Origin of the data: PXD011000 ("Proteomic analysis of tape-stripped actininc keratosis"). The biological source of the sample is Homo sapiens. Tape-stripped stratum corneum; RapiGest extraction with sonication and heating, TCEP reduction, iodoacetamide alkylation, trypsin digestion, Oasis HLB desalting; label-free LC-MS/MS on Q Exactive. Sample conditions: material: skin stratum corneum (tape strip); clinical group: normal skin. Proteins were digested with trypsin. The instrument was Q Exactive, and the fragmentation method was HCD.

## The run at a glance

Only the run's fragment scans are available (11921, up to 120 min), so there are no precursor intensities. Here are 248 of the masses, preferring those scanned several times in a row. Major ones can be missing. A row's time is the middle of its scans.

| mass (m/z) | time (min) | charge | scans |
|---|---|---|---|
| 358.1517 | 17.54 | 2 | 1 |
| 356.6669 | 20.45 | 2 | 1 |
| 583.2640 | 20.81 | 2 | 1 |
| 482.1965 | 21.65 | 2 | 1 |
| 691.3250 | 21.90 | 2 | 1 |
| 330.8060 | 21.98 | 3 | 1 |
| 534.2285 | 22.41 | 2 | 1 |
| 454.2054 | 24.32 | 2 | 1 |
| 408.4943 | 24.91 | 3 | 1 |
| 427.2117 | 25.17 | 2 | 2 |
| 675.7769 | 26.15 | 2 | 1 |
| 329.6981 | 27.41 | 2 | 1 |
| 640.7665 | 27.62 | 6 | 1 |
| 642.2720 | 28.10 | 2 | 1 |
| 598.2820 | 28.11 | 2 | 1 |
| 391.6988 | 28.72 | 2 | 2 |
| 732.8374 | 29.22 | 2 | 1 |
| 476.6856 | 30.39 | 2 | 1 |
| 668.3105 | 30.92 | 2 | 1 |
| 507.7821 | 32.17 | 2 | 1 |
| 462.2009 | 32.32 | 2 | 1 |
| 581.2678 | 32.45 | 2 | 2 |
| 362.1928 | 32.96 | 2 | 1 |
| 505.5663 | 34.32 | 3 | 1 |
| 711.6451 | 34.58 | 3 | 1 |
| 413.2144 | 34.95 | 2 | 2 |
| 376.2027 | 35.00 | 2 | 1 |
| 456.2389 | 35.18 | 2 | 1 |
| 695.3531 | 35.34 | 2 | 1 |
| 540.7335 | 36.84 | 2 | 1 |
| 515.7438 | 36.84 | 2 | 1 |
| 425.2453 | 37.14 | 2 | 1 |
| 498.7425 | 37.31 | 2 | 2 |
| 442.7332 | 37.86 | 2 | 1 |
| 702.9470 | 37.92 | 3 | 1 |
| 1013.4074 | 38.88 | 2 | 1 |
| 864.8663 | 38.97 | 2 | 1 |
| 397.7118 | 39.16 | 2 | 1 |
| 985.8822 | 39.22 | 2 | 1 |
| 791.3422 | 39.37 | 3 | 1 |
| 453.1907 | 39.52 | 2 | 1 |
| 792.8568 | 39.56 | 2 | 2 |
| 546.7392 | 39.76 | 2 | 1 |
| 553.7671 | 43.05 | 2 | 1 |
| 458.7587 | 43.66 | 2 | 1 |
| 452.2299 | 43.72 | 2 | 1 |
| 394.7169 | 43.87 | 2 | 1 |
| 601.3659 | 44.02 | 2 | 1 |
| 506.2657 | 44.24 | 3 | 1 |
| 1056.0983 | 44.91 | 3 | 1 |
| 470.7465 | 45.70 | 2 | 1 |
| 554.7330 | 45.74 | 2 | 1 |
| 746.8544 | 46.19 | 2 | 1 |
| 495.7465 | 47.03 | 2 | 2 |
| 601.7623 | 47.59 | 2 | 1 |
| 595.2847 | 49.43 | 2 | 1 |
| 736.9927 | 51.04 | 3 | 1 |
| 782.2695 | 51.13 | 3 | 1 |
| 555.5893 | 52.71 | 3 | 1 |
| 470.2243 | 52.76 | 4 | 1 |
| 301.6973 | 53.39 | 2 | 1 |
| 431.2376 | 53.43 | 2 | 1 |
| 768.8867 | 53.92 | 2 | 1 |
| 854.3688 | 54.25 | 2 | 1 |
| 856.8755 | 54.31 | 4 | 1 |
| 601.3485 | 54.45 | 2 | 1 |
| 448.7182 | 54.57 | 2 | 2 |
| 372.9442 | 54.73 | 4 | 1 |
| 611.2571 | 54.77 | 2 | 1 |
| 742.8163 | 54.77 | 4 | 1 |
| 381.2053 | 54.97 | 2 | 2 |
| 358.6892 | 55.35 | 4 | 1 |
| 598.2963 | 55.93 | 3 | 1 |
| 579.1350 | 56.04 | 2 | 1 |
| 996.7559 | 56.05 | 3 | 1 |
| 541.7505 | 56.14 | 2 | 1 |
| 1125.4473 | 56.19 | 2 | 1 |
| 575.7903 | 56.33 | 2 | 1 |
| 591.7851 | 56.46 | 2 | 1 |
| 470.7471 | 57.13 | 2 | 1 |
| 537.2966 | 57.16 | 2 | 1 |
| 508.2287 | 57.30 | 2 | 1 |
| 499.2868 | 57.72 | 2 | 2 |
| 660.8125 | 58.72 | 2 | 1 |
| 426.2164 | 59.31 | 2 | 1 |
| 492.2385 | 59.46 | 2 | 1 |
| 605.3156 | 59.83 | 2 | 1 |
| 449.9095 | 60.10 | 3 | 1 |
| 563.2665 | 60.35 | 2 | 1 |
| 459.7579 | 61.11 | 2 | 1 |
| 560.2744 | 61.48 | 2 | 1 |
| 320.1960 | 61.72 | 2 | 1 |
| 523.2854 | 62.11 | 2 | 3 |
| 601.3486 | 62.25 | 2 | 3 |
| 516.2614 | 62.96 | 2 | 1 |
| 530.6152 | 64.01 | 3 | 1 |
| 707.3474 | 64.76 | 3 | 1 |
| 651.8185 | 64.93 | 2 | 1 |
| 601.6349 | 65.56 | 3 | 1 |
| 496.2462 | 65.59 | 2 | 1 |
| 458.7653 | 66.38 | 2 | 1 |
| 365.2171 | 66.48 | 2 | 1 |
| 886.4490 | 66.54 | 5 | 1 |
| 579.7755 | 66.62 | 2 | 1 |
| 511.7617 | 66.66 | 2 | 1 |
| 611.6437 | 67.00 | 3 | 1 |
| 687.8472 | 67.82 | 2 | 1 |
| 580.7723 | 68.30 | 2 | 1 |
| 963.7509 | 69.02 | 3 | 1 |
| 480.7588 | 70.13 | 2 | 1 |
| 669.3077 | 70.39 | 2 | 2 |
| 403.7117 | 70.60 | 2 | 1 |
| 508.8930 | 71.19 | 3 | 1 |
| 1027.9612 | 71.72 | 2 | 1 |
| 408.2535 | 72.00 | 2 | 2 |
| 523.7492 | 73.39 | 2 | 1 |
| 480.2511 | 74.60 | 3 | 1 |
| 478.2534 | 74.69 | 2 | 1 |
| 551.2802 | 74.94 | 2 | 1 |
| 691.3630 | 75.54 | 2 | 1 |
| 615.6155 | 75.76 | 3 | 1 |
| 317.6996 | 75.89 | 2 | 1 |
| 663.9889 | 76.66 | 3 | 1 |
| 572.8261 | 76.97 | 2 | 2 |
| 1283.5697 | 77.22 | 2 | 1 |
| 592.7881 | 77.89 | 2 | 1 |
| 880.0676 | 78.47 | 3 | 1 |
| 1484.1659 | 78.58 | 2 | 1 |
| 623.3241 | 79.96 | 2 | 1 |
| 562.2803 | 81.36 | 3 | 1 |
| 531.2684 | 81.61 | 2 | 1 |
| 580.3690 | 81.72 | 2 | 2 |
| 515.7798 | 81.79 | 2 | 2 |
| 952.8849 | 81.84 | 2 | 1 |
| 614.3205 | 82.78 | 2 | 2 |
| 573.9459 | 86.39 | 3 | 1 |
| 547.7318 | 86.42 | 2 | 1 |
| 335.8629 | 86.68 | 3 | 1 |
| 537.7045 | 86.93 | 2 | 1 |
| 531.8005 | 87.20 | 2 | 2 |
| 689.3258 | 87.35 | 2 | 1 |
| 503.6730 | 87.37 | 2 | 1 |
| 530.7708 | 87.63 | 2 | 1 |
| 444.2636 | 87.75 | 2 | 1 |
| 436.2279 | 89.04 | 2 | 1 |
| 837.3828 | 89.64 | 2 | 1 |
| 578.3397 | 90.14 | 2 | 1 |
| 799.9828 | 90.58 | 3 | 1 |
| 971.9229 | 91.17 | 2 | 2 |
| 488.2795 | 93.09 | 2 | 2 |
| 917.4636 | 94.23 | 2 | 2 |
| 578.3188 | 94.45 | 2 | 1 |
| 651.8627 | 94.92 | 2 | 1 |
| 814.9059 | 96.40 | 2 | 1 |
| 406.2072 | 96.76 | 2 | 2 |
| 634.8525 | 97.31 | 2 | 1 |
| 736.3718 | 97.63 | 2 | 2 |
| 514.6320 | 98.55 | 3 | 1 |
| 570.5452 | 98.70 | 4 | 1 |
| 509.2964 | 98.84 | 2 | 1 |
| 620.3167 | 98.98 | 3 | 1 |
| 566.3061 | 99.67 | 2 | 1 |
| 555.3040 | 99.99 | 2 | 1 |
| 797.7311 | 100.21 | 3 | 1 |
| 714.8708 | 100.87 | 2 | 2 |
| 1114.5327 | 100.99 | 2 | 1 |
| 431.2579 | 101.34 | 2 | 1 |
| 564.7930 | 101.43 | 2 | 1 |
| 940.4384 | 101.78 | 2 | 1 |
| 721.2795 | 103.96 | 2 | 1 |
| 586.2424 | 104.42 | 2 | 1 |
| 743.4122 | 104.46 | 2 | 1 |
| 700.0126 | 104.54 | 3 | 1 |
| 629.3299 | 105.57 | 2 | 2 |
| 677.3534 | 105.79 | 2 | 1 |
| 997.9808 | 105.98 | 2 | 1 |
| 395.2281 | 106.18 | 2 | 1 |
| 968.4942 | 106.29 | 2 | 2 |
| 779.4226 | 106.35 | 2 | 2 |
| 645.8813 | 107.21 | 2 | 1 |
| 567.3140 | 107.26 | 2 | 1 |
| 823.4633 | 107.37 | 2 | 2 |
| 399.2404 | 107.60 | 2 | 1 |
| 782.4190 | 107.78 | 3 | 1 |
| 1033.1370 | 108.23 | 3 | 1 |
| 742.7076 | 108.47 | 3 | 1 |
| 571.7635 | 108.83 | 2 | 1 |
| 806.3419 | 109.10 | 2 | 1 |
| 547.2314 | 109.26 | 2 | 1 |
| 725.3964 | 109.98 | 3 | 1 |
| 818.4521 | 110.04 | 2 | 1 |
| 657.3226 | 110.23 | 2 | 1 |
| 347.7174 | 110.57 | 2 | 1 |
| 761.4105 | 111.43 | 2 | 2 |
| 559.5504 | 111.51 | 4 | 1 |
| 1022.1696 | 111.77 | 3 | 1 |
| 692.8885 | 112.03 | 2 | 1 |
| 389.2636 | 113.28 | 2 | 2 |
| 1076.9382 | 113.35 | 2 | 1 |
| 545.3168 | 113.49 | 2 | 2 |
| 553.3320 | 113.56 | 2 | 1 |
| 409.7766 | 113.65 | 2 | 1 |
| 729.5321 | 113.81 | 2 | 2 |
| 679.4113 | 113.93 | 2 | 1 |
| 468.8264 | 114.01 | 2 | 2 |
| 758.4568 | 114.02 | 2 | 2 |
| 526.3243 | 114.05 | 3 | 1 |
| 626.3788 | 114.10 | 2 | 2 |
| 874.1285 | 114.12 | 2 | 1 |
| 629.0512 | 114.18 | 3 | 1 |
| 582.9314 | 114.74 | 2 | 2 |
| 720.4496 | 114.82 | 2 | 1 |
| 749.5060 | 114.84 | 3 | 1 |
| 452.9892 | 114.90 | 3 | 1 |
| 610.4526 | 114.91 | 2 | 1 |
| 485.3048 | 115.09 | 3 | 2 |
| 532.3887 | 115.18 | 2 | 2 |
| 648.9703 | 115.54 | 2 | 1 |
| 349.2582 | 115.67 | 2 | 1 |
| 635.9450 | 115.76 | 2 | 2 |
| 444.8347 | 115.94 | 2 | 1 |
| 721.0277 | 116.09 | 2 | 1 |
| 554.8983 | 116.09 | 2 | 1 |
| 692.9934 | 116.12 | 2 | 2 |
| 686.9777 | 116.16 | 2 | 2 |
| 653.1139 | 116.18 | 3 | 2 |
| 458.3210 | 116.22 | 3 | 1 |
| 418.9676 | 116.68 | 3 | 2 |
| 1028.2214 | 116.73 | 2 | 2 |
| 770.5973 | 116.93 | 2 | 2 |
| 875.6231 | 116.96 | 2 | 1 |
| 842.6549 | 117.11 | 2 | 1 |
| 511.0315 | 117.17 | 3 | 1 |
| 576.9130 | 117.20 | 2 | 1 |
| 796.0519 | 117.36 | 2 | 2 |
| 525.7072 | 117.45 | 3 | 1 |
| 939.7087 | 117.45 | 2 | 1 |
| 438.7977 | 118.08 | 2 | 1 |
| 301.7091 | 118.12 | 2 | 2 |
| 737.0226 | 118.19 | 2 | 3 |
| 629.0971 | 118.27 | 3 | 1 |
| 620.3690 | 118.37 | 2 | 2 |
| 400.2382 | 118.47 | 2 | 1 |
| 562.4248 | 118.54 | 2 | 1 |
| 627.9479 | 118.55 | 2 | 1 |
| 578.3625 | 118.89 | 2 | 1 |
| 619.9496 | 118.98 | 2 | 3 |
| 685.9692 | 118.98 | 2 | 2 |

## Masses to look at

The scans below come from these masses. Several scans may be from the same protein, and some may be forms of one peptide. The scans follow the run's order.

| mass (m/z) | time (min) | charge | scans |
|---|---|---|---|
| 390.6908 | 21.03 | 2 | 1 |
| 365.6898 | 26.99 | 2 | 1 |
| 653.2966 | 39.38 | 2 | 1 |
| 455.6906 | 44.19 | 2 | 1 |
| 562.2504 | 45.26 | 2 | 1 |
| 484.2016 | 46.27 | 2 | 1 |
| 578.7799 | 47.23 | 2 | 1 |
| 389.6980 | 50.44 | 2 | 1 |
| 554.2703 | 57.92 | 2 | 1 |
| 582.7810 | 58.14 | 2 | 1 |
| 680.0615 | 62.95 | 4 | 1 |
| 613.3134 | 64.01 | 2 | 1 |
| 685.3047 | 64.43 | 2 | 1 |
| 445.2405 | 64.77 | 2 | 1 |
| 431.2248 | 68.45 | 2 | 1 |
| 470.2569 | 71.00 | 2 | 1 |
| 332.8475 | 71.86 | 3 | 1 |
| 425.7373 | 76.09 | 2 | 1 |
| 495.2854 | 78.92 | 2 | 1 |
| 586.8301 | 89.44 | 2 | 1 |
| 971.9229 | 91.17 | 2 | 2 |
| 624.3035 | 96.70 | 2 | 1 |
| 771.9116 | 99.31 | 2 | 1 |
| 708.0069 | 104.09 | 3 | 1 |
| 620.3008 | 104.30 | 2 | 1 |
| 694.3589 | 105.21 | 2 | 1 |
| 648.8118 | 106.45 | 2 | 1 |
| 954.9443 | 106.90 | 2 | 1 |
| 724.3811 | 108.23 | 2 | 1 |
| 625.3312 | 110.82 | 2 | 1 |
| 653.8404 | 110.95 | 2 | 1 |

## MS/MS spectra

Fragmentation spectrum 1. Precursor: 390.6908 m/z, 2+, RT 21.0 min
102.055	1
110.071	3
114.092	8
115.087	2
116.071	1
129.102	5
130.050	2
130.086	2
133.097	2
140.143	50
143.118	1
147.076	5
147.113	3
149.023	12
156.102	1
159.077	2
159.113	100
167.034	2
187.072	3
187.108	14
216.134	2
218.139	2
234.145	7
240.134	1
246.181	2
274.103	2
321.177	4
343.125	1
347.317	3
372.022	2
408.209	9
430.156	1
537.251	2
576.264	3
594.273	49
Plausible peptides:
  SVGESSSK	99%
Source protein: Keratin, type I cytoskeletal 10 (KRT10, P13645) (or a close relative)
Fragment annotation:
ion	m/z
immonium E	102.055
y(1)-H2O	129.102
y(1)-NH3	130.086
y(1)	147.113
internal GE-CO	159.077
a(2)	159.113
internal GE	187.072
b(2)	187.108
a(3)	216.134
y(2)	234.145
internal GES	274.103
y(3)	321.177
y(4)	408.209
y(5)	537.251
y(6)-H2O	576.264
y(6)	594.273

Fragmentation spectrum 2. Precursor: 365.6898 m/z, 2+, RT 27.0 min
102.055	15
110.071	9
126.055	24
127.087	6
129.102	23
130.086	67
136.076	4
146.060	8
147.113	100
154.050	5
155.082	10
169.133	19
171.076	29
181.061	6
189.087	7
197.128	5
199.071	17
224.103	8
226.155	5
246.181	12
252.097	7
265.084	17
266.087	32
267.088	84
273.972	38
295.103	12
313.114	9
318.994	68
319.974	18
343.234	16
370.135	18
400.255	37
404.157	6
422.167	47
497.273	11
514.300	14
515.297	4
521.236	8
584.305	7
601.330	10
Plausible peptides:
  ESNGPVK	99%
Source protein: Superoxide dismutase [Cu-Zn] (SOD1, P00441)
Fragment annotation:
ion	m/z
a(1)	102.055
internal GP-CO	127.087
y(1)-H2O	129.102
y(1)-NH3	130.086
y(1)	147.113
internal GP	155.082
internal PV-CO	169.133
a(2)	189.087
internal PV	197.128
b(2)-H2O	199.071
y(2)	246.181
b(3)-H2O	313.114
y(3)	343.234
b(4)-H2O	370.135
y(4)	400.255
y(5)-NH3	497.273
y(5)	514.300
y(6)-NH3	584.305
y(6)	601.330

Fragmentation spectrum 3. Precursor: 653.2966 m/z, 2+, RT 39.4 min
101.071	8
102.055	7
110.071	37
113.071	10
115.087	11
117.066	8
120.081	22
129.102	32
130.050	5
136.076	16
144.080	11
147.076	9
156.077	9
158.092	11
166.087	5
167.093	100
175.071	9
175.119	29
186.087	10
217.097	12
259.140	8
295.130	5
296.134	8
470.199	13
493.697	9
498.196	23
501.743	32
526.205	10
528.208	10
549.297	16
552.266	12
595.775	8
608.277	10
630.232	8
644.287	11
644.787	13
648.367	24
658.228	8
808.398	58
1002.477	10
Plausible peptides:
  DSTH[+57.0215]C[+57.0215]VTTATR	90%
Source protein: Secreted Ly-6/uPAR domain-containing protein 2 (SLURP2, P0DP57) (or a close relative)
Fragment annotation:
ion	m/z
immonium H	110.071
y(1)-NH3	158.092
a(2)	175.071
y(1)	175.119
y(2)-NH3	259.140
internal TH[+57.0215]	296.134
a(4)	470.199
b(4)	498.196
y(8)++	501.743
y(5)	549.297
y(9)++	552.266
a(5)	630.232
prec-H2O++	644.287
prec-NH3++	644.787
y(6)	648.367
b(5)	658.228
y(7)	808.398
y(8)	1002.477

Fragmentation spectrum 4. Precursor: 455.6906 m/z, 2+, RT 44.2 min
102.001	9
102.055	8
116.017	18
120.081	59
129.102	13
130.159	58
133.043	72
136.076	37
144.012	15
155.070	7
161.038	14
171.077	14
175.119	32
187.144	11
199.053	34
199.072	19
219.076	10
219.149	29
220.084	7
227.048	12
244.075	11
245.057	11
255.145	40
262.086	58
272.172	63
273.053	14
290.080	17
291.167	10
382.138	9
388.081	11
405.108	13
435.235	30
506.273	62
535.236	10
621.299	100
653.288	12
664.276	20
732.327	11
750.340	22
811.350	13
Plausible peptides:
  C[+57.0215]EDAYPR	99%
Source protein: Kallikrein-5 (KLK5, Q9Y337)
Fragment annotation:
ion	m/z
immonium E	102.055
a(1)	133.043
immonium Y	136.076
y(1)	175.119
y(2)-NH3	255.145
a(2)	262.086
y(2)	272.172
b(2)	290.080
b(3)	405.108
y(3)	435.235
y(4)	506.273
y(5)	621.299
y(6)-H2O	732.327
y(6)	750.340

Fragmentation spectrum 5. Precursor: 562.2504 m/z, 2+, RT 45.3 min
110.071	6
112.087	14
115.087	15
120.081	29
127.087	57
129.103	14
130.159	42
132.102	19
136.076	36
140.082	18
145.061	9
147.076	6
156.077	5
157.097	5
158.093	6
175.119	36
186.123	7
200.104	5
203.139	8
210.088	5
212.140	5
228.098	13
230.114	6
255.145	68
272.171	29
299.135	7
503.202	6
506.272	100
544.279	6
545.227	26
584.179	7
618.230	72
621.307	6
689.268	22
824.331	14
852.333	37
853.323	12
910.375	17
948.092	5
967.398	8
Compared with scan 4, the neutral mass is about 213.12 Da heavier. The peaks in common include scan 4's y(1), y(2), y(4) and y(5). Shifted by that mass: that scan's b(2) to 503.202 (b(3) here), b(3) to 618.230 (b(4) here).
Plausible peptides:
  [+57.0215]-RC[+57.0215]EDAYPR	60%
  RC[+57.0215]E[+57.0215]DAYPR	15%
  something unlisted	25%
Source protein: Kallikrein-5 (KLK5, Q9Y337), if the peptide is right
Fragment annotation, taking the likeliest candidate:
ion	m/z
immonium R-NH3	112.087
immonium Y	136.076
y(1)-NH3	158.093
y(1)	175.119
y(2)-NH3	255.145
y(2)	272.171
b(3)	503.202
y(4)	506.272
b(4)	618.230
y(5)	621.307
b(5)	689.268
a(6)	824.331
b(6)	852.333
y(7)	910.375

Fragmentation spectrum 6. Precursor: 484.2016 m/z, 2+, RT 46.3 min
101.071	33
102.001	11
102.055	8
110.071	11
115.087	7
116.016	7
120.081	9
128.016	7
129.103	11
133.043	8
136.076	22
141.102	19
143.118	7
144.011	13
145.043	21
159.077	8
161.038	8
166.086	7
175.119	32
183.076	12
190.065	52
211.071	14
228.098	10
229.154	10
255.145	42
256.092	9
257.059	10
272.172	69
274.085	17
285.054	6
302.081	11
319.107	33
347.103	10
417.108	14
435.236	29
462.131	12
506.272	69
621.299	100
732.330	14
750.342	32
Compared with scan 4, this peptide measures about 57.02 Da heavier. The peaks in common include scan 4's y(1), y(2), y(3), y(4), y(5) and y(6). Moved by the same mass: scan 4's b(2) to 347.103, b(3) to 462.131.
Plausible peptides:
  [+57.0215]-C[+57.0215]EDAYPR	75%
  something unlisted	25%
Source protein: Kallikrein-5 (KLK5, Q9Y337), if the peptide is right
Fragment annotation:
ion	m/z
immonium E	102.055
immonium C(cam)	133.043
immonium Y	136.076
y(1)	175.119
a(1)	190.065
y(2)-NH3	255.145
y(2)	272.172
a(2)	319.107
b(2)	347.103
y(3)	435.236
b(3)	462.131
y(4)	506.272
y(5)	621.299
y(6)-H2O	732.330
y(6)	750.342

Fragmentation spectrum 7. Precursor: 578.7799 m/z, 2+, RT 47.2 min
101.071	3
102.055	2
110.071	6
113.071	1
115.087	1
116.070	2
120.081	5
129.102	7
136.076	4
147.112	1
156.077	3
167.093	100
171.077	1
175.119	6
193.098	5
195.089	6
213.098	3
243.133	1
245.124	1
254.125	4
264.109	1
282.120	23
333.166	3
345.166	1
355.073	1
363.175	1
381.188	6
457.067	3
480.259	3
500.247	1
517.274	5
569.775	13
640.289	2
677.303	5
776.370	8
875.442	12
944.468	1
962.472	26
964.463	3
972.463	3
Plausible peptides:
  H[+57.0215]SVVC[+57.0215]PASSR	55%
  [+57.0215]-HSVVC[+57.0215]PASSR	35%
Source protein: Lymphocyte antigen 6D (LY6D, Q14210)
Fragment annotation, taking the likeliest candidate:
ion	m/z
immonium H	110.071
a(1)	167.093
y(1)	175.119
y(2)-NH3	245.124
a(2)	254.125
b(2)-H2O	264.109
b(2)	282.120
b(3)-H2O	363.175
b(3)	381.188
b(4)	480.259
y(5)-NH3	500.247
y(5)	517.274
prec-H2O++	569.775
b(5)	640.289
y(6)	677.303
y(7)	776.370
y(8)	875.442
y(9)-H2O	944.468
y(9)	962.472

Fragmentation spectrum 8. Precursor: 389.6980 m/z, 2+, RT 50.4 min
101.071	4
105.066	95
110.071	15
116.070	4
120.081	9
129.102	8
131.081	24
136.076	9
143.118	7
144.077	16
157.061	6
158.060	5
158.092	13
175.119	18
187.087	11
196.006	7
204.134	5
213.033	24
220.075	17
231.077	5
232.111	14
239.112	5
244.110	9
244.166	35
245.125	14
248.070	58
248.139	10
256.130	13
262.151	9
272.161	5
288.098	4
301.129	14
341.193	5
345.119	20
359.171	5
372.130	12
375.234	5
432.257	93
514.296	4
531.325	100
Plausible peptides:
  SC[+57.0215]VGLSR	99%
Source protein: Ly6/PLAUR domain-containing protein 3 (LYPD3, O95274)
Fragment annotation:
ion	m/z
y(1)-NH3	158.092
y(1)	175.119
a(2)	220.075
y(2)-NH3	245.125
b(2)	248.070
y(2)	262.151
y(3)	375.234
y(4)	432.257
y(5)-NH3	514.296
y(5)	531.325

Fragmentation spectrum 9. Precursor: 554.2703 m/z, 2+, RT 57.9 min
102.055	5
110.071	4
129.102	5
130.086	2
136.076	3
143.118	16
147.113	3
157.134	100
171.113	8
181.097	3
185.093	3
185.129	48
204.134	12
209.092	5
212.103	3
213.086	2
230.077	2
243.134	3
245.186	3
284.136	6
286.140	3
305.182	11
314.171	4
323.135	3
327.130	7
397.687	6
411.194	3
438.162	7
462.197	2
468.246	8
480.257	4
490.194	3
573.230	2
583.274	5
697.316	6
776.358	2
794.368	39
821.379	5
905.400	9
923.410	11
Plausible peptides:
  AIEPNDYTGK	99%
Source protein: Gamma-glutamylcyclotransferase (GGCT, O75223)
Fragment annotation:
ion	m/z
immonium E	102.055
y(1)-H2O	129.102
y(1)-NH3	130.086
immonium Y	136.076
y(1)	147.113
a(2)	157.134
b(2)	185.129
y(2)	204.134
internal PN	212.103
internal ND	230.077
internal IE	243.134
y(3)	305.182
b(3)	314.171
internal PND	327.130
y(7)++	397.687
y(4)	468.246
internal PNDY	490.194
y(5)	583.274
y(6)	697.316
y(7)-H2O	776.358
y(7)	794.368
y(8)-H2O	905.400
y(8)	923.410

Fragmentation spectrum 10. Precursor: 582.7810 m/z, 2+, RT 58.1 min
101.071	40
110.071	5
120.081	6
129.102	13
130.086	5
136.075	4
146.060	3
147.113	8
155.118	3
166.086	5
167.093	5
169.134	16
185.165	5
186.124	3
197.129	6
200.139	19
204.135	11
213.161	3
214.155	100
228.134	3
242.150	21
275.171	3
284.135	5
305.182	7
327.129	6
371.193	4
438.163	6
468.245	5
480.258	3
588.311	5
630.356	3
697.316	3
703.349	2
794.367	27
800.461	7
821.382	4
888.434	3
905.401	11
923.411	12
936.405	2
Against scan 9, this peptide measures about 57.02 Da heavier. The peaks in common include that scan's y(1), y(2), y(3), y(7) and y(8). Shifted by that mass: scan 9's b(2) to 242.150, b(3) to 371.193.
Plausible peptides:
  [+57.0215]-AIEPNDYTGK	65%
  something unlisted	35%
Source protein: Gamma-glutamylcyclotransferase (GGCT, O75223), if the peptide is right
Fragment annotation:
ion	m/z
a(1)	101.071
y(1)-H2O	129.102
y(1)-NH3	130.086
immonium Y	136.075
y(1)	147.113
y(2)-H2O	186.124
y(2)	204.135
a(2)	214.155
b(2)	242.150
y(3)	305.182
internal PND	327.129
b(3)	371.193
b(4)	468.245
b(6)	697.316
y(7)	794.367
y(8)-H2O	905.401
y(8)	923.411

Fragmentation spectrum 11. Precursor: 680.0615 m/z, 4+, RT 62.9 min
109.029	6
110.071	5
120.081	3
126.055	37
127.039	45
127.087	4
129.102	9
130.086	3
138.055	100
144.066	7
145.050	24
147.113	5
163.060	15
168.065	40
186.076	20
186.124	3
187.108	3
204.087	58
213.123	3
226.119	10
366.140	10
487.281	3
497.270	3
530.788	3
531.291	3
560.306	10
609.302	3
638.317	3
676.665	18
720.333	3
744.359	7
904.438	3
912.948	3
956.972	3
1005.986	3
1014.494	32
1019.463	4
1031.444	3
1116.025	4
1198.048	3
Plausible peptides:
  DVRPIN[+892.3172]VSSHC[+57.0215]PSAGTK	90%
Source protein: Kallikrein-5 (KLK5, Q9Y337)
Fragment annotation:
ion	m/z
immonium H	110.071
y(1)-H2O	129.102
y(1)-NH3	130.086
ox HexNAc fragment	138.055
ox HexNAc fragment	144.066
y(1)	147.113
ox HexNAc-2H2O	168.065
ox HexNAc-H2O	186.076
a(2)	187.108
ox HexNAc	204.087
b(4)-NH3++	226.119
ox HexHexNAc	366.140
y(6)	560.306
Y1+++	676.665
y(7)	720.333
Y2+++	744.359
Y0++	912.948
Y1++	1014.494
y(10)	1031.444
Y2++	1116.025

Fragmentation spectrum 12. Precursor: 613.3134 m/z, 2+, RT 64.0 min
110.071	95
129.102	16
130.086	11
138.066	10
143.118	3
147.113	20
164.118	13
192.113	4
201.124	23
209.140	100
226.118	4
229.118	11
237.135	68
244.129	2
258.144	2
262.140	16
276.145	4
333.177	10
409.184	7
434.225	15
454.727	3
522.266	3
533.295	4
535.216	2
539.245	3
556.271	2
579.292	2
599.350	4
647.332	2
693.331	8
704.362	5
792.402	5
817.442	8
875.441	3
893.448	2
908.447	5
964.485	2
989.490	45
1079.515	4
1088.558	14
Plausible peptides:
  HVGDLGNVTADK	99%
Source protein: Superoxide dismutase [Cu-Zn] (SOD1, P00441)
Fragment annotation:
ion	m/z
immonium H	110.071
y(1)-H2O	129.102
y(1)-NH3	130.086
y(1)	147.113
internal VT	201.124
a(2)	209.140
internal DL	229.118
b(2)	237.135
y(2)-H2O	244.129
y(2)	262.140
b(3)-H2O	276.145
y(3)	333.177
b(4)	409.184
y(4)	434.225
b(5)	522.266
y(5)	533.295
b(6)	579.292
y(6)	647.332
b(7)	693.331
y(7)	704.362
b(8)	792.402
y(8)	817.442
b(9)-H2O	875.441
b(9)	893.448
b(10)	964.485
y(10)	989.490
b(11)	1079.515
y(11)	1088.558

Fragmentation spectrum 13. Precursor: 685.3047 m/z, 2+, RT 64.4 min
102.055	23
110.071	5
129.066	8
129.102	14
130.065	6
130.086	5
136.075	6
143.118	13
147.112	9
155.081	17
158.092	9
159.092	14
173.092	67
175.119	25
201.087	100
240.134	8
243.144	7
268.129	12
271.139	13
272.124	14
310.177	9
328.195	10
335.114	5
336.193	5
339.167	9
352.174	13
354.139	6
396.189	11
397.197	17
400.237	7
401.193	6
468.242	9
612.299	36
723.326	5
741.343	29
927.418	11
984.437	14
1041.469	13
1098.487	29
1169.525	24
Plausible peptides:
  AEAGGGWEGSASYK	99%
Source protein: WW domain-binding protein 2 (WBP2, Q969T9)
Fragment annotation:
ion	m/z
immonium E	102.055
internal AG	129.066
y(1)-H2O	129.102
y(1)-NH3	130.086
immonium Y	136.075
y(1)	147.112
immonium W	159.092
a(2)	173.092
b(2)	201.087
b(3)	272.124
y(2)	310.177
y(4)	468.242
y(6)	612.299
y(7)-H2O	723.326
y(7)	741.343
y(8)	927.418
y(9)	984.437
y(10)	1041.469
y(11)	1098.487
y(12)	1169.525

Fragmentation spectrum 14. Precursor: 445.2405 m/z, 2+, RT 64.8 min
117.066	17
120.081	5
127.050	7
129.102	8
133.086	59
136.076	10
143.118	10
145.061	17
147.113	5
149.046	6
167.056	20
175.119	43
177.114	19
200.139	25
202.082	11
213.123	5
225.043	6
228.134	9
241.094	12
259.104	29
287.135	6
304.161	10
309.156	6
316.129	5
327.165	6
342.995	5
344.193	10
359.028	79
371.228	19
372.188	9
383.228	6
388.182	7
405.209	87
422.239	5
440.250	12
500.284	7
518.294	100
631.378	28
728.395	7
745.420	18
Plausible peptides:
  GSNLLTER	99%
Source protein: Gamma-glutamylcyclotransferase (GGCT, O75223)
Fragment annotation:
ion	m/z
a(2)	117.066
b(2)-H2O	127.050
b(2)	145.061
y(1)	175.119
internal NL-CO	200.139
internal SN	202.082
internal NL	228.134
b(3)-H2O	241.094
b(3)	259.104
y(2)-NH3	287.135
y(2)	304.161
a(4)	344.193
b(4)	372.188
y(3)-NH3	388.182
y(3)	405.209
y(4)-H2O	500.284
y(4)	518.294
y(5)	631.378
y(6)-NH3	728.395
y(6)	745.420

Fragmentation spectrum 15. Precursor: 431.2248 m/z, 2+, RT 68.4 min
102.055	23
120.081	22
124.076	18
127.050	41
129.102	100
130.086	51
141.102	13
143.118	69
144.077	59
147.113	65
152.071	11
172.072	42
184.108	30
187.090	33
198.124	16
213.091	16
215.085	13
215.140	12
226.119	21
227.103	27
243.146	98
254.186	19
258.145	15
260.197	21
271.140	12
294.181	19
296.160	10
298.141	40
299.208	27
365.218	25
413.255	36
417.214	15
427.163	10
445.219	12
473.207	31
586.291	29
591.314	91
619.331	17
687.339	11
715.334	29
Plausible peptides:
  [+57.0215]-NVPEAFK	90%
Source protein: WW domain-binding protein 2 (WBP2, Q969T9)
Fragment annotation:
ion	m/z
immonium E	102.055
immonium F	120.081
y(1)-H2O	129.102
y(1)-NH3	130.086
a(1)	144.077
y(1)	147.113
b(1)	172.072
internal PE	227.103
a(2)	243.146
b(2)	271.140
y(2)	294.181
y(5)++	296.160
internal PEA	298.141
y(3)	365.218
y(5)	591.314
b(6)	715.334

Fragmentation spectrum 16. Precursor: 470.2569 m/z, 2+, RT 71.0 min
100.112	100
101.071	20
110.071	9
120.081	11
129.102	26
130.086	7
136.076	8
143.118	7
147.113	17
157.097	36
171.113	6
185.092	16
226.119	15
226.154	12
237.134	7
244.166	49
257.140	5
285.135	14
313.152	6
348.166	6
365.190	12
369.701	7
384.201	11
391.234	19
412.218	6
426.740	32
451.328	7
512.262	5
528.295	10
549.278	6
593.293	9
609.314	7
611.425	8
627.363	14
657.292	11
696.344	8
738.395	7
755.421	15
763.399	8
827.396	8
Plausible peptides:
  SPQVHFPK	99%
Source protein: Kallikrein-5 (KLK5, Q9Y337)
Fragment annotation:
ion	m/z
immonium Q	101.071
immonium H	110.071
immonium F	120.081
y(1)-H2O	129.102
y(1)-NH3	130.086
y(1)	147.113
a(2)	157.097
b(2)	185.092
internal PQ	226.119
y(2)-H2O	226.154
internal VH	237.134
y(2)	244.166
internal HF-CO	257.140
internal HF	285.135
b(3)	313.152
y(6)-NH3++	369.701
internal VHF	384.201
y(3)	391.234
b(4)	412.218
y(7)++	426.740
internal QVHF	512.262
y(4)	528.295
b(5)	549.278
internal PQVHF	609.314
y(5)	627.363
b(6)	696.344
y(6)-NH3	738.395
y(6)	755.421

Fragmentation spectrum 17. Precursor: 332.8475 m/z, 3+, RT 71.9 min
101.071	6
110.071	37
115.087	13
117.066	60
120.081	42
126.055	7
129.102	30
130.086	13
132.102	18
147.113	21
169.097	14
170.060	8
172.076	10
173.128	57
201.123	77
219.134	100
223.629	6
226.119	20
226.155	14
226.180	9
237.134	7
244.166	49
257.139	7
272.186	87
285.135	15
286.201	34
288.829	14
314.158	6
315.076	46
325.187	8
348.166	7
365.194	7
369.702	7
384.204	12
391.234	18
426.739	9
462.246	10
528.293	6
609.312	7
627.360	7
Against scan 16, this peptide measures about 57.02 Da heavier. Shared peaks include scan 16's y(1), y(2), y(3), y(4), y(5) and y(7)++.
Plausible peptides:
  [+57.0215]-SPQVHFPK	90%
Source protein: Kallikrein-5 (KLK5, Q9Y337)
Fragment annotation:
ion	m/z
immonium Q	101.071
immonium H	110.071
a(1)	117.066
immonium F	120.081
y(1)-H2O	129.102
y(1)-NH3	130.086
y(1)	147.113
y(2)-H2O	226.155
y(2)	244.166
internal PQV	325.187
internal QVH	365.194
y(6)-NH3++	369.702
internal VHF	384.204
y(3)	391.234
y(7)++	426.739
internal PQVH	462.246
y(4)	528.293
internal PQVHF	609.312
y(5)	627.360

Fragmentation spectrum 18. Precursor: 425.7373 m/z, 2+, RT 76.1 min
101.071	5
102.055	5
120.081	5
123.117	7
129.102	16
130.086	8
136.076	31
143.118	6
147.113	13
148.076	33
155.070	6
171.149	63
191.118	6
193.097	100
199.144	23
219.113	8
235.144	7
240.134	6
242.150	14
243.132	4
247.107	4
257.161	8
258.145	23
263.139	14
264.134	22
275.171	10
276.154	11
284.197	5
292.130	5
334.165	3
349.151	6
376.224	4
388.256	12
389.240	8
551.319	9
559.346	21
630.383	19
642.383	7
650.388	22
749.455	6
Plausible peptides:
  [+57.0215]-YAGLLEK	85%
  something unlisted	15%
Source protein: Platelet-activating factor acetylhydrolase IB subunit beta (PAFAH1B1, P43034)
Fragment annotation:
ion	m/z
immonium E	102.055
y(1)-H2O	129.102
y(1)-NH3	130.086
immonium Y	136.076
y(1)	147.113
a(1)	193.097
internal AGL	242.150
internal LE	243.132
y(2)-H2O	258.145
a(2)	264.134
y(2)	276.154
internal GLL	284.197
b(2)	292.130
b(3)	349.151
y(3)	389.240
y(5)	559.346
y(6)	630.383

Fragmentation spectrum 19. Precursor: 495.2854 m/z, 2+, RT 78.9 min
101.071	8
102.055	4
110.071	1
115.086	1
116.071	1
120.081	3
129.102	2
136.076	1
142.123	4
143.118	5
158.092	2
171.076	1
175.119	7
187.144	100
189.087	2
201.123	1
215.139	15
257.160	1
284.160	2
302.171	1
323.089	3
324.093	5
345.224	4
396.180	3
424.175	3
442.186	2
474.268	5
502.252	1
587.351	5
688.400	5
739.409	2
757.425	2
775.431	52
Plausible peptides:
  TISTLEAVR	99%
Source protein: Protein CREG1 (CREG1, O75629)
Fragment annotation:
ion	m/z
immonium E	102.055
y(1)-NH3	158.092
internal ST-H2O	171.076
y(1)	175.119
a(2)	187.144
internal ST	189.087
internal IS	201.123
b(2)	215.139
y(2)-NH3	257.160
b(3)-H2O	284.160
b(3)	302.171
y(3)	345.224
y(4)	474.268
y(5)	587.351
y(6)	688.400
y(7)-H2O	757.425
y(7)	775.431

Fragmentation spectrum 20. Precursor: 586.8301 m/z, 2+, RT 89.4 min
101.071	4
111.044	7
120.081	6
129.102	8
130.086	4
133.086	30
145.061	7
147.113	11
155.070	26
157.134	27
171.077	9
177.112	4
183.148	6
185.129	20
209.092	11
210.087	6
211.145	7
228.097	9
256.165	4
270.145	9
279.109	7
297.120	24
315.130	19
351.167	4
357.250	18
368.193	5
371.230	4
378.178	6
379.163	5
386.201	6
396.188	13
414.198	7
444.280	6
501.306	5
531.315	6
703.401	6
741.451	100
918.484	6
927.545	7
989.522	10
Plausible peptides:
  GSTSVPLSSPLK	99%
Source protein: Ganglioside GM2 activator (GM2A, P17900)
Fragment annotation:
ion	m/z
y(1)-H2O	129.102
y(1)-NH3	130.086
b(2)	145.061
y(1)	147.113
internal PL-CO	183.148
internal PL	211.145
b(3)-H2O	228.097
b(4)-H2O	315.130
y(3)	357.250
y(7)++	371.230
b(5)-H2O	414.198
y(4)	444.280
y(5)	531.315
y(7)	741.451
y(9)	927.545

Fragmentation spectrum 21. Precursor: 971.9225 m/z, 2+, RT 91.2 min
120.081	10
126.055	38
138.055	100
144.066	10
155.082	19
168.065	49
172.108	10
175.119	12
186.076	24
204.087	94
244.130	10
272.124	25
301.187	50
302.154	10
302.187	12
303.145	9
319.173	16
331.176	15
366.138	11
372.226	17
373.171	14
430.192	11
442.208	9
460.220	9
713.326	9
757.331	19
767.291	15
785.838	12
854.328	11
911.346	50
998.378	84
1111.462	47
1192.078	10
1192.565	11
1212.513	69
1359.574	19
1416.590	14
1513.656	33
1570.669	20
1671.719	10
Plausible peptides:
  DGVTGPGFTLSGSC[+57.0215]C[+57.0215]QGSR	99%
Source protein: Ly6/PLAUR domain-containing protein 3 (LYPD3, O95274)
Fragment annotation:
ion	m/z
immonium F	120.081
internal GP	155.082
y(1)	175.119
a(3)	244.130
b(3)	272.124
y(3)	319.173
b(4)	373.171
b(5)	430.192
b(8)-H2O	713.326
y(14)++	757.331
y(6)	767.291
y(15)++	785.838
y(7)	854.328
y(8)	911.346
y(9)	998.378
y(10)	1111.462
y(11)	1212.513
y(12)	1359.574
y(13)	1416.590
y(14)	1513.656
y(15)	1570.669
y(16)	1671.719

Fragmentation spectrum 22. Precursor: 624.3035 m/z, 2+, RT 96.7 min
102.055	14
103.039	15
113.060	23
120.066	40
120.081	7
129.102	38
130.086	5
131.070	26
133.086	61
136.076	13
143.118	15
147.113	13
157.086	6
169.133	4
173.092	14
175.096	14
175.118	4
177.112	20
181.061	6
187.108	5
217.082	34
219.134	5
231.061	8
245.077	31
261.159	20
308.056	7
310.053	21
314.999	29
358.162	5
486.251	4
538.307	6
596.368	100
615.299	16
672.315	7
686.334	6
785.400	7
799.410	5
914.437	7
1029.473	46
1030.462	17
Plausible peptides:
  DELKEALDDVT	99%
Source protein: Insulin-degrading enzyme (IDE, P14735)
Fragment annotation:
ion	m/z
y(1)-H2O	102.055
y(1)	120.066
a(2)	217.082
y(2)	219.134
b(2)	245.077
b(3)	358.162
b(4)	486.251
b(5)	615.299
b(6)	686.334
b(7)	799.410
b(8)	914.437
b(9)	1029.473

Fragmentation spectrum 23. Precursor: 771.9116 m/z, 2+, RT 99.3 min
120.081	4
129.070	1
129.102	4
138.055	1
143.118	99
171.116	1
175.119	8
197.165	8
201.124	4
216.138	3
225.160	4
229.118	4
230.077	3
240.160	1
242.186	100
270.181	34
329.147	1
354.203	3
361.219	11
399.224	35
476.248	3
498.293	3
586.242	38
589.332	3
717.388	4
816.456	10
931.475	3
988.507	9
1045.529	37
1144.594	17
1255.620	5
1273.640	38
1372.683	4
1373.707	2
Plausible peptides:
  [+57.0215]-LVEVGGDVQLDSVR	65%
  something unlisted	35%
Source protein: Galectin-7 (LGALS7, P47929), if the peptide is right
Fragment annotation:
ion	m/z
a(1)	143.118
y(1)	175.119
internal VE-CO	201.124
internal VE	229.118
internal GGD	230.077
a(2)	242.186
b(2)	270.181
internal VGGD	329.147
y(3)	361.219
b(3)	399.224
y(4)	476.248
b(4)	498.293
y(5)	589.332
y(6)	717.388
y(7)	816.456
y(9)	988.507
y(10)	1045.529
y(11)	1144.594
y(12)-H2O	1255.620
y(12)	1273.640

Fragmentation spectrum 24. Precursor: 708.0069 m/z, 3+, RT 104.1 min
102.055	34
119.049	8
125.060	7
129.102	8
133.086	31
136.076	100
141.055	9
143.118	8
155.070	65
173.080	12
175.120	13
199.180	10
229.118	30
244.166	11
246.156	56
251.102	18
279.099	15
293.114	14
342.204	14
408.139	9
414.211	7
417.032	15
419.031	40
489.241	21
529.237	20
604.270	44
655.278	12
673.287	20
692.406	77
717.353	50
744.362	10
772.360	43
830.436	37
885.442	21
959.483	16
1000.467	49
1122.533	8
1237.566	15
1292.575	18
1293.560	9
Plausible peptides:
  [+57.0215]-RAEDGSVIDYELIDQDAR	60%
  RAE[+57.0215]DGSVIDYELIDQDAR	10%
  something unlisted	30%
Source protein: Annexin A2 (ANXA2, P07355), if the peptide is right
Fragment annotation, taking the likeliest candidate:
ion	m/z
immonium E	102.055
immonium Y	136.076
y(1)	175.120
internal ID	229.118
y(2)	246.156
internal DY-CO	251.102
internal DY	279.099
internal YE	293.114
internal LID	342.204
internal DYE	408.139
b(3)	414.211
y(4)	489.241
b(4)	529.237
y(5)	604.270
b(6)-H2O	655.278
b(6)	673.287
y(6)	717.353
a(7)	744.362
b(7)	772.360
y(7)	830.436
b(8)	885.442
y(8)	959.483
b(9)	1000.467
y(9)	1122.533
y(10)	1237.566
b(11)	1292.575

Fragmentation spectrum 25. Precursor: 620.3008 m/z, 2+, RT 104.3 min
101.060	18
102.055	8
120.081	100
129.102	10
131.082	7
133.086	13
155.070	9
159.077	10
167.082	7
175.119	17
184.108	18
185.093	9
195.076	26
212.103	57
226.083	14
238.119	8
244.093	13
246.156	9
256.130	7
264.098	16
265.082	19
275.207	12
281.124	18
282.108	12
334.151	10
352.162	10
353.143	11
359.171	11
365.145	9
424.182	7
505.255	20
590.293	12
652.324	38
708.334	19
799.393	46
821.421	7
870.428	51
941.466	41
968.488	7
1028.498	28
Plausible peptides:
  NPSAAFFC[+57.0215]VAR	99%
Source protein: Gamma-glutamylcyclotransferase (GGCT, O75223)
Fragment annotation:
ion	m/z
immonium F	120.081
internal SA-CO	131.082
internal SA	159.077
internal PS-H2O	167.082
y(1)	175.119
a(2)	184.108
internal PS	185.093
b(2)-NH3	195.076
b(2)	212.103
internal PSA-H2O	238.119
y(2)	246.156
internal PSA	256.130
b(3)-H2O	281.124
b(3)-NH3	282.108
b(4)-H2O	352.162
b(4)-NH3	353.143
b(5)-NH3	424.182
y(4)	505.255
y(5)	652.324
y(6)	799.393
y(7)	870.428
y(8)	941.466
y(9)	1028.498

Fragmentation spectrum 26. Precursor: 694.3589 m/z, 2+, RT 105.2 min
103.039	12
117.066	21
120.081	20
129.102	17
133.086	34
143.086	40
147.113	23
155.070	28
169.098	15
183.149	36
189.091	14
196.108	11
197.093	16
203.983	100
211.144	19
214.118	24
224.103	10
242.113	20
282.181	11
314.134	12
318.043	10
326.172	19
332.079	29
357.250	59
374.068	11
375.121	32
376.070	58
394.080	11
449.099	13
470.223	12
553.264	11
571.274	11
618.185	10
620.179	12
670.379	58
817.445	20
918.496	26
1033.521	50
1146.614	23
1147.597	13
Plausible peptides:
  [+57.0215]-SPIDTFPTDPIK	70%
  something unlisted	30%
Source protein: Prostatic acid phosphatase (ACP3, P15309), if the peptide is right
Fragment annotation:
ion	m/z
a(1)	117.066
immonium F	120.081
y(1)-H2O	129.102
y(1)	147.113
internal PI-CO	183.149
internal PI	211.144
a(2)	214.118
b(2)-H2O	224.103
b(2)	242.113
internal PTD	314.134
internal PID	326.172
y(3)	357.250
b(4)	470.223
b(5)-H2O	553.264
b(5)	571.274
y(6)	670.379
y(7)	817.445
y(8)	918.496
y(9)	1033.521
y(10)	1146.614

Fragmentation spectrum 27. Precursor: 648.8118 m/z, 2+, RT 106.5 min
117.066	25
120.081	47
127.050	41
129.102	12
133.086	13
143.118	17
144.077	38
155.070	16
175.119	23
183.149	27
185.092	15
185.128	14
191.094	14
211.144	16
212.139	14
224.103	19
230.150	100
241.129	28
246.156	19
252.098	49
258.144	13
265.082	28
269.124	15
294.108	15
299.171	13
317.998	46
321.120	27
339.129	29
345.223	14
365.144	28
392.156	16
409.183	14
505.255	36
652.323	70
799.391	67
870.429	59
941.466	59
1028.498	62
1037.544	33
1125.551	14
Relative to scan 25, this peptide measures about 57.02 Da heavier. Recurring here: scan 25's y(1), y(2), y(4), y(5), y(6), y(7), y(8) and y(9). Moved by the same mass: that scan's b(2) to 269.124.
Plausible peptides:
  [+57.0215]-NPSAAFFC[+57.0215]VAR	80%
  something unlisted	20%
Source protein: Gamma-glutamylcyclotransferase (GGCT, O75223), if the peptide is right
Fragment annotation:
ion	m/z
immonium F	120.081
a(1)	144.077
y(1)	175.119
internal PS	185.092
a(2)	241.129
y(2)	246.156
b(2)-NH3	252.098
b(2)	269.124
b(3)-NH3	339.129
y(3)	345.223
b(4)-H2O	409.183
y(4)	505.255
y(5)	652.323
y(6)	799.391
y(7)	870.429
y(8)	941.466
y(9)	1028.498
y(10)	1125.551

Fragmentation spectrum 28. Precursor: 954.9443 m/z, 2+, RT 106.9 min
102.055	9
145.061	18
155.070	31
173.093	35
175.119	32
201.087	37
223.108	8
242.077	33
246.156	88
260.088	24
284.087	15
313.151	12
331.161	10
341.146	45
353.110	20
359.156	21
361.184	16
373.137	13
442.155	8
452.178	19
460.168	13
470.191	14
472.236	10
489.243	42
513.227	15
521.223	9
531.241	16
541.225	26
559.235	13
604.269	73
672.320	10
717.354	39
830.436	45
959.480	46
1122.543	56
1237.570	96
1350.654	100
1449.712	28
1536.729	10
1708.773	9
Plausible peptides:
  AEDGSVIDYELIDQDAR	99%
Source protein: Annexin A2 (ANXA2, P07355)
Fragment annotation:
ion	m/z
immonium E	102.055
internal GS	145.061
a(2)	173.093
y(1)	175.119
b(2)	201.087
internal DGS-H2O	242.077
y(2)	246.156
internal DGS	260.088
internal DGSV	359.156
y(3)	361.184
b(4)	373.137
b(5)-H2O	442.155
b(5)	460.168
y(4)	489.243
internal IDYE	521.223
a(6)	531.241
b(6)-H2O	541.225
b(6)	559.235
y(5)	604.269
b(7)	672.320
y(6)	717.354
y(7)	830.436
y(8)	959.480
y(9)	1122.543
y(10)	1237.570
y(11)	1350.654
y(12)	1449.712

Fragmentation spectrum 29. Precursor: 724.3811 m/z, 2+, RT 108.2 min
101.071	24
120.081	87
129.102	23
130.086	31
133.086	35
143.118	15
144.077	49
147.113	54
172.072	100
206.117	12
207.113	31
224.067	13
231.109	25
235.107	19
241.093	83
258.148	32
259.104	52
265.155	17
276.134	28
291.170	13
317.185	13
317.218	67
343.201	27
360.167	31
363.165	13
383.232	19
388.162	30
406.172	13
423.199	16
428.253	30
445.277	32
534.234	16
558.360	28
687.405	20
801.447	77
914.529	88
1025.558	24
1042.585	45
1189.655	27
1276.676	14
Plausible peptides:
  [+57.0215]-GGSFQLNELQGLK	75%
  something unlisted	25%
Source protein: Lactotransferrin (LTF, P02788), if the peptide is right
Fragment annotation:
ion	m/z
immonium Q	101.071
immonium F	120.081
y(1)-H2O	129.102
y(1)-NH3	130.086
a(2)	144.077
y(1)	147.113
b(2)	172.072
internal SF-CO	207.113
a(3)	231.109
internal SF	235.107
b(3)-H2O	241.093
b(3)	259.104
internal FQ	276.134
y(3)	317.218
internal SFQ	363.165
b(4)-H2O	388.162
b(4)	406.172
y(4)-NH3	428.253
y(4)	445.277
b(5)	534.234
y(5)	558.360
y(6)	687.405
y(7)	801.447
y(8)	914.529
y(9)-NH3	1025.558
y(9)	1042.585
y(10)	1189.655

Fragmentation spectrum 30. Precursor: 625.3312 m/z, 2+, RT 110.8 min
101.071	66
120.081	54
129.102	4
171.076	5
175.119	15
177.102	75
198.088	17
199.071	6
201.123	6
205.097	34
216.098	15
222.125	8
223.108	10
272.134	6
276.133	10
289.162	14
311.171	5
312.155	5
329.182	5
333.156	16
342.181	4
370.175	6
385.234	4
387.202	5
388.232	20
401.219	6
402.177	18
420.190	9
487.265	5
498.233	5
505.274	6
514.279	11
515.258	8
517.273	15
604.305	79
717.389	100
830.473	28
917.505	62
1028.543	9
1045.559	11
Plausible peptides:
  GFQSLLSEVNR	99%
Source protein: Serpin B8 (SERPINB8, P50452)
Fragment annotation:
ion	m/z
immonium Q	101.071
immonium F	120.081
y(1)	175.119
a(2)	177.102
internal QS-H2O	198.088
internal SL	201.123
b(2)	205.097
internal QS	216.098
y(2)-NH3	272.134
internal FQ	276.133
y(2)	289.162
internal QSL-H2O	311.171
internal QSL	329.182
b(3)	333.156
y(3)	388.232
b(4)-H2O	402.177
b(4)	420.190
y(9)-H2O++	514.279
b(5)-H2O	515.258
y(4)	517.273
y(5)	604.305
y(6)	717.389
y(7)	830.473
y(8)	917.505
y(9)-NH3	1028.543
y(9)	1045.559

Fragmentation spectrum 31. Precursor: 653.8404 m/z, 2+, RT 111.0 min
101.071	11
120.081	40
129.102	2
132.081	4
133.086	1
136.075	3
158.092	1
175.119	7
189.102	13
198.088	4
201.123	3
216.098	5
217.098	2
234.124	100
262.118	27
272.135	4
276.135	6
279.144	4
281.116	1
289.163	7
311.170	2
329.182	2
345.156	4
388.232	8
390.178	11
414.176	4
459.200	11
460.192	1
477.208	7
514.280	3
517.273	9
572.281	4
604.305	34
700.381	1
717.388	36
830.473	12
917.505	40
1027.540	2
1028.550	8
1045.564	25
Relative to scan 30, this peptide measures about 57.02 Da heavier. Recurring here: scan 30's y(2), y(3), y(4), y(5), y(6), y(7), y(8) and y(9). Moved by the same mass: scan 30's b(2) to 262.118, b(3) to 390.178, b(4) to 477.208.
Plausible peptides:
  [+57.0215]-GFQSLLSEVNR	65%
  something unlisted	35%
Source protein: Serpin B8 (SERPINB8, P50452), if the peptide is right
Fragment annotation:
ion	m/z
immonium Q	101.071
immonium F	120.081
y(1)-NH3	158.092
y(1)	175.119
internal QS-H2O	198.088
internal SL	201.123
internal QS	216.098
a(2)	234.124
b(2)	262.118
y(2)-NH3	272.135
internal FQ	276.135
y(2)	289.163
internal QSL-H2O	311.170
internal QSL	329.182
y(3)	388.232
b(3)	390.178
b(4)-H2O	459.200
b(4)	477.208
y(9)-H2O++	514.280
y(4)	517.273
b(5)-H2O	572.281
y(5)	604.305
y(6)	717.388
y(7)	830.473
y(8)	917.505
y(9)	1045.564

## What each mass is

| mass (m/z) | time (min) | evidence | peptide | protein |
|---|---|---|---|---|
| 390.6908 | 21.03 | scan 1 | SVGESSSK | KRT10 (or a close relative) |
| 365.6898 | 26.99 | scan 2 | ESNGPVK | SOD1 |
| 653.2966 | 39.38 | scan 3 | DSTH[+57.0215]C[+57.0215]VTTATR | SLURP2 (or a close relative) |
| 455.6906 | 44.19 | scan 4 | C[+57.0215]EDAYPR | KLK5 |
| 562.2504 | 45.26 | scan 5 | [+57.0215]-RC[+57.0215]EDAYPR (uncertain) | KLK5, if the peptide is right |
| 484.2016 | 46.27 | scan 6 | [+57.0215]-C[+57.0215]EDAYPR (uncertain) | KLK5, if the peptide is right |
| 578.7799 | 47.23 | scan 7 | H[+57.0215]SVVC[+57.0215]PASSR (site uncertain) | LY6D |
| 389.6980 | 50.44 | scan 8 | SC[+57.0215]VGLSR | LYPD3 |
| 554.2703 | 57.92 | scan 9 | AIEPNDYTGK | GGCT |
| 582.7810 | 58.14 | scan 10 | [+57.0215]-AIEPNDYTGK (uncertain) | GGCT, if the peptide is right |
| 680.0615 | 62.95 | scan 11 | DVRPIN[+892.3172]VSSHC[+57.0215]PSAGTK | KLK5 |
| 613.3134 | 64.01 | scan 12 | HVGDLGNVTADK | SOD1 |
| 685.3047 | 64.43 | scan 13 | AEAGGGWEGSASYK | WBP2 |
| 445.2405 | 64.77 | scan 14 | GSNLLTER | GGCT |
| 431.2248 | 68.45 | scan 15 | [+57.0215]-NVPEAFK | WBP2 |
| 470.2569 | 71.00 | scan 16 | SPQVHFPK | KLK5 |
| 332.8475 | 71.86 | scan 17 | [+57.0215]-SPQVHFPK | KLK5 |
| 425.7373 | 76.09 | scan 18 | [+57.0215]-YAGLLEK | PAFAH1B1 |
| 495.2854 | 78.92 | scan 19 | TISTLEAVR | CREG1 |
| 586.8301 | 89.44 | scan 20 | GSTSVPLSSPLK | GM2A |
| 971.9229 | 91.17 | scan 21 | DGVTGPGFTLSGSC[+57.0215]C[+57.0215]QGSR | LYPD3 |
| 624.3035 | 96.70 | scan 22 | DELKEALDDVT | IDE |
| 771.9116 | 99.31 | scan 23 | [+57.0215]-LVEVGGDVQLDSVR (uncertain) | LGALS7, if the peptide is right |
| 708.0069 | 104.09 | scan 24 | [+57.0215]-RAEDGSVIDYELIDQDAR (uncertain) | ANXA2, if the peptide is right |
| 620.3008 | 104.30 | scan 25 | NPSAAFFC[+57.0215]VAR | GGCT |
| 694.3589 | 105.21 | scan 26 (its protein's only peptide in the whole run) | [+57.0215]-SPIDTFPTDPIK (uncertain) | ACP3, if the peptide is right (rests on one peptide) |
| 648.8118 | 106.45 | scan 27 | [+57.0215]-NPSAAFFC[+57.0215]VAR (uncertain) | GGCT, if the peptide is right |
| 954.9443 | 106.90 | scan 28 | AEDGSVIDYELIDQDAR | ANXA2 |
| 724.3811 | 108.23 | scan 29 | [+57.0215]-GGSFQLNELQGLK (uncertain) | LTF, if the peptide is right |
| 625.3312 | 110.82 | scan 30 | GFQSLLSEVNR | SERPINB8 |
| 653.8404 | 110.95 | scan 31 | [+57.0215]-GFQSLLSEVNR (uncertain) | SERPINB8, if the peptide is right |

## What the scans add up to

- Scans 2 and 12: 2 peptides of Superoxide dismutase [Cu-Zn] (SOD1, P00441). These scans cover residues 25-31 and 81-92 of its 154 residues.
- Scans 4, 11, 16 and 17: 3 peptides of Kallikrein-5 (KLK5, Q9Y337). These scans cover residues 168-184, 195-202 and 217-223 of its 293 residues. Scans 5 and 6 may belong here too.
- Scans 8 and 21: 2 peptides of Ly6/PLAUR domain-containing protein 3 (LYPD3, O95274). These scans cover residues 142-148 and 202-220 of its 346 residues.
- Scans 9, 14 and 25: 3 peptides of Gamma-glutamylcyclotransferase (GGCT, O75223). These scans cover residues 23-30, 35-45 and 162-171 of its 188 residues. Scans 10 and 27 may belong here too.
- Scans 13 and 15: 2 peptides of WW domain-binding protein 2 (WBP2, Q969T9). These scans cover residues 37-43 and 98-111 of its 261 residues.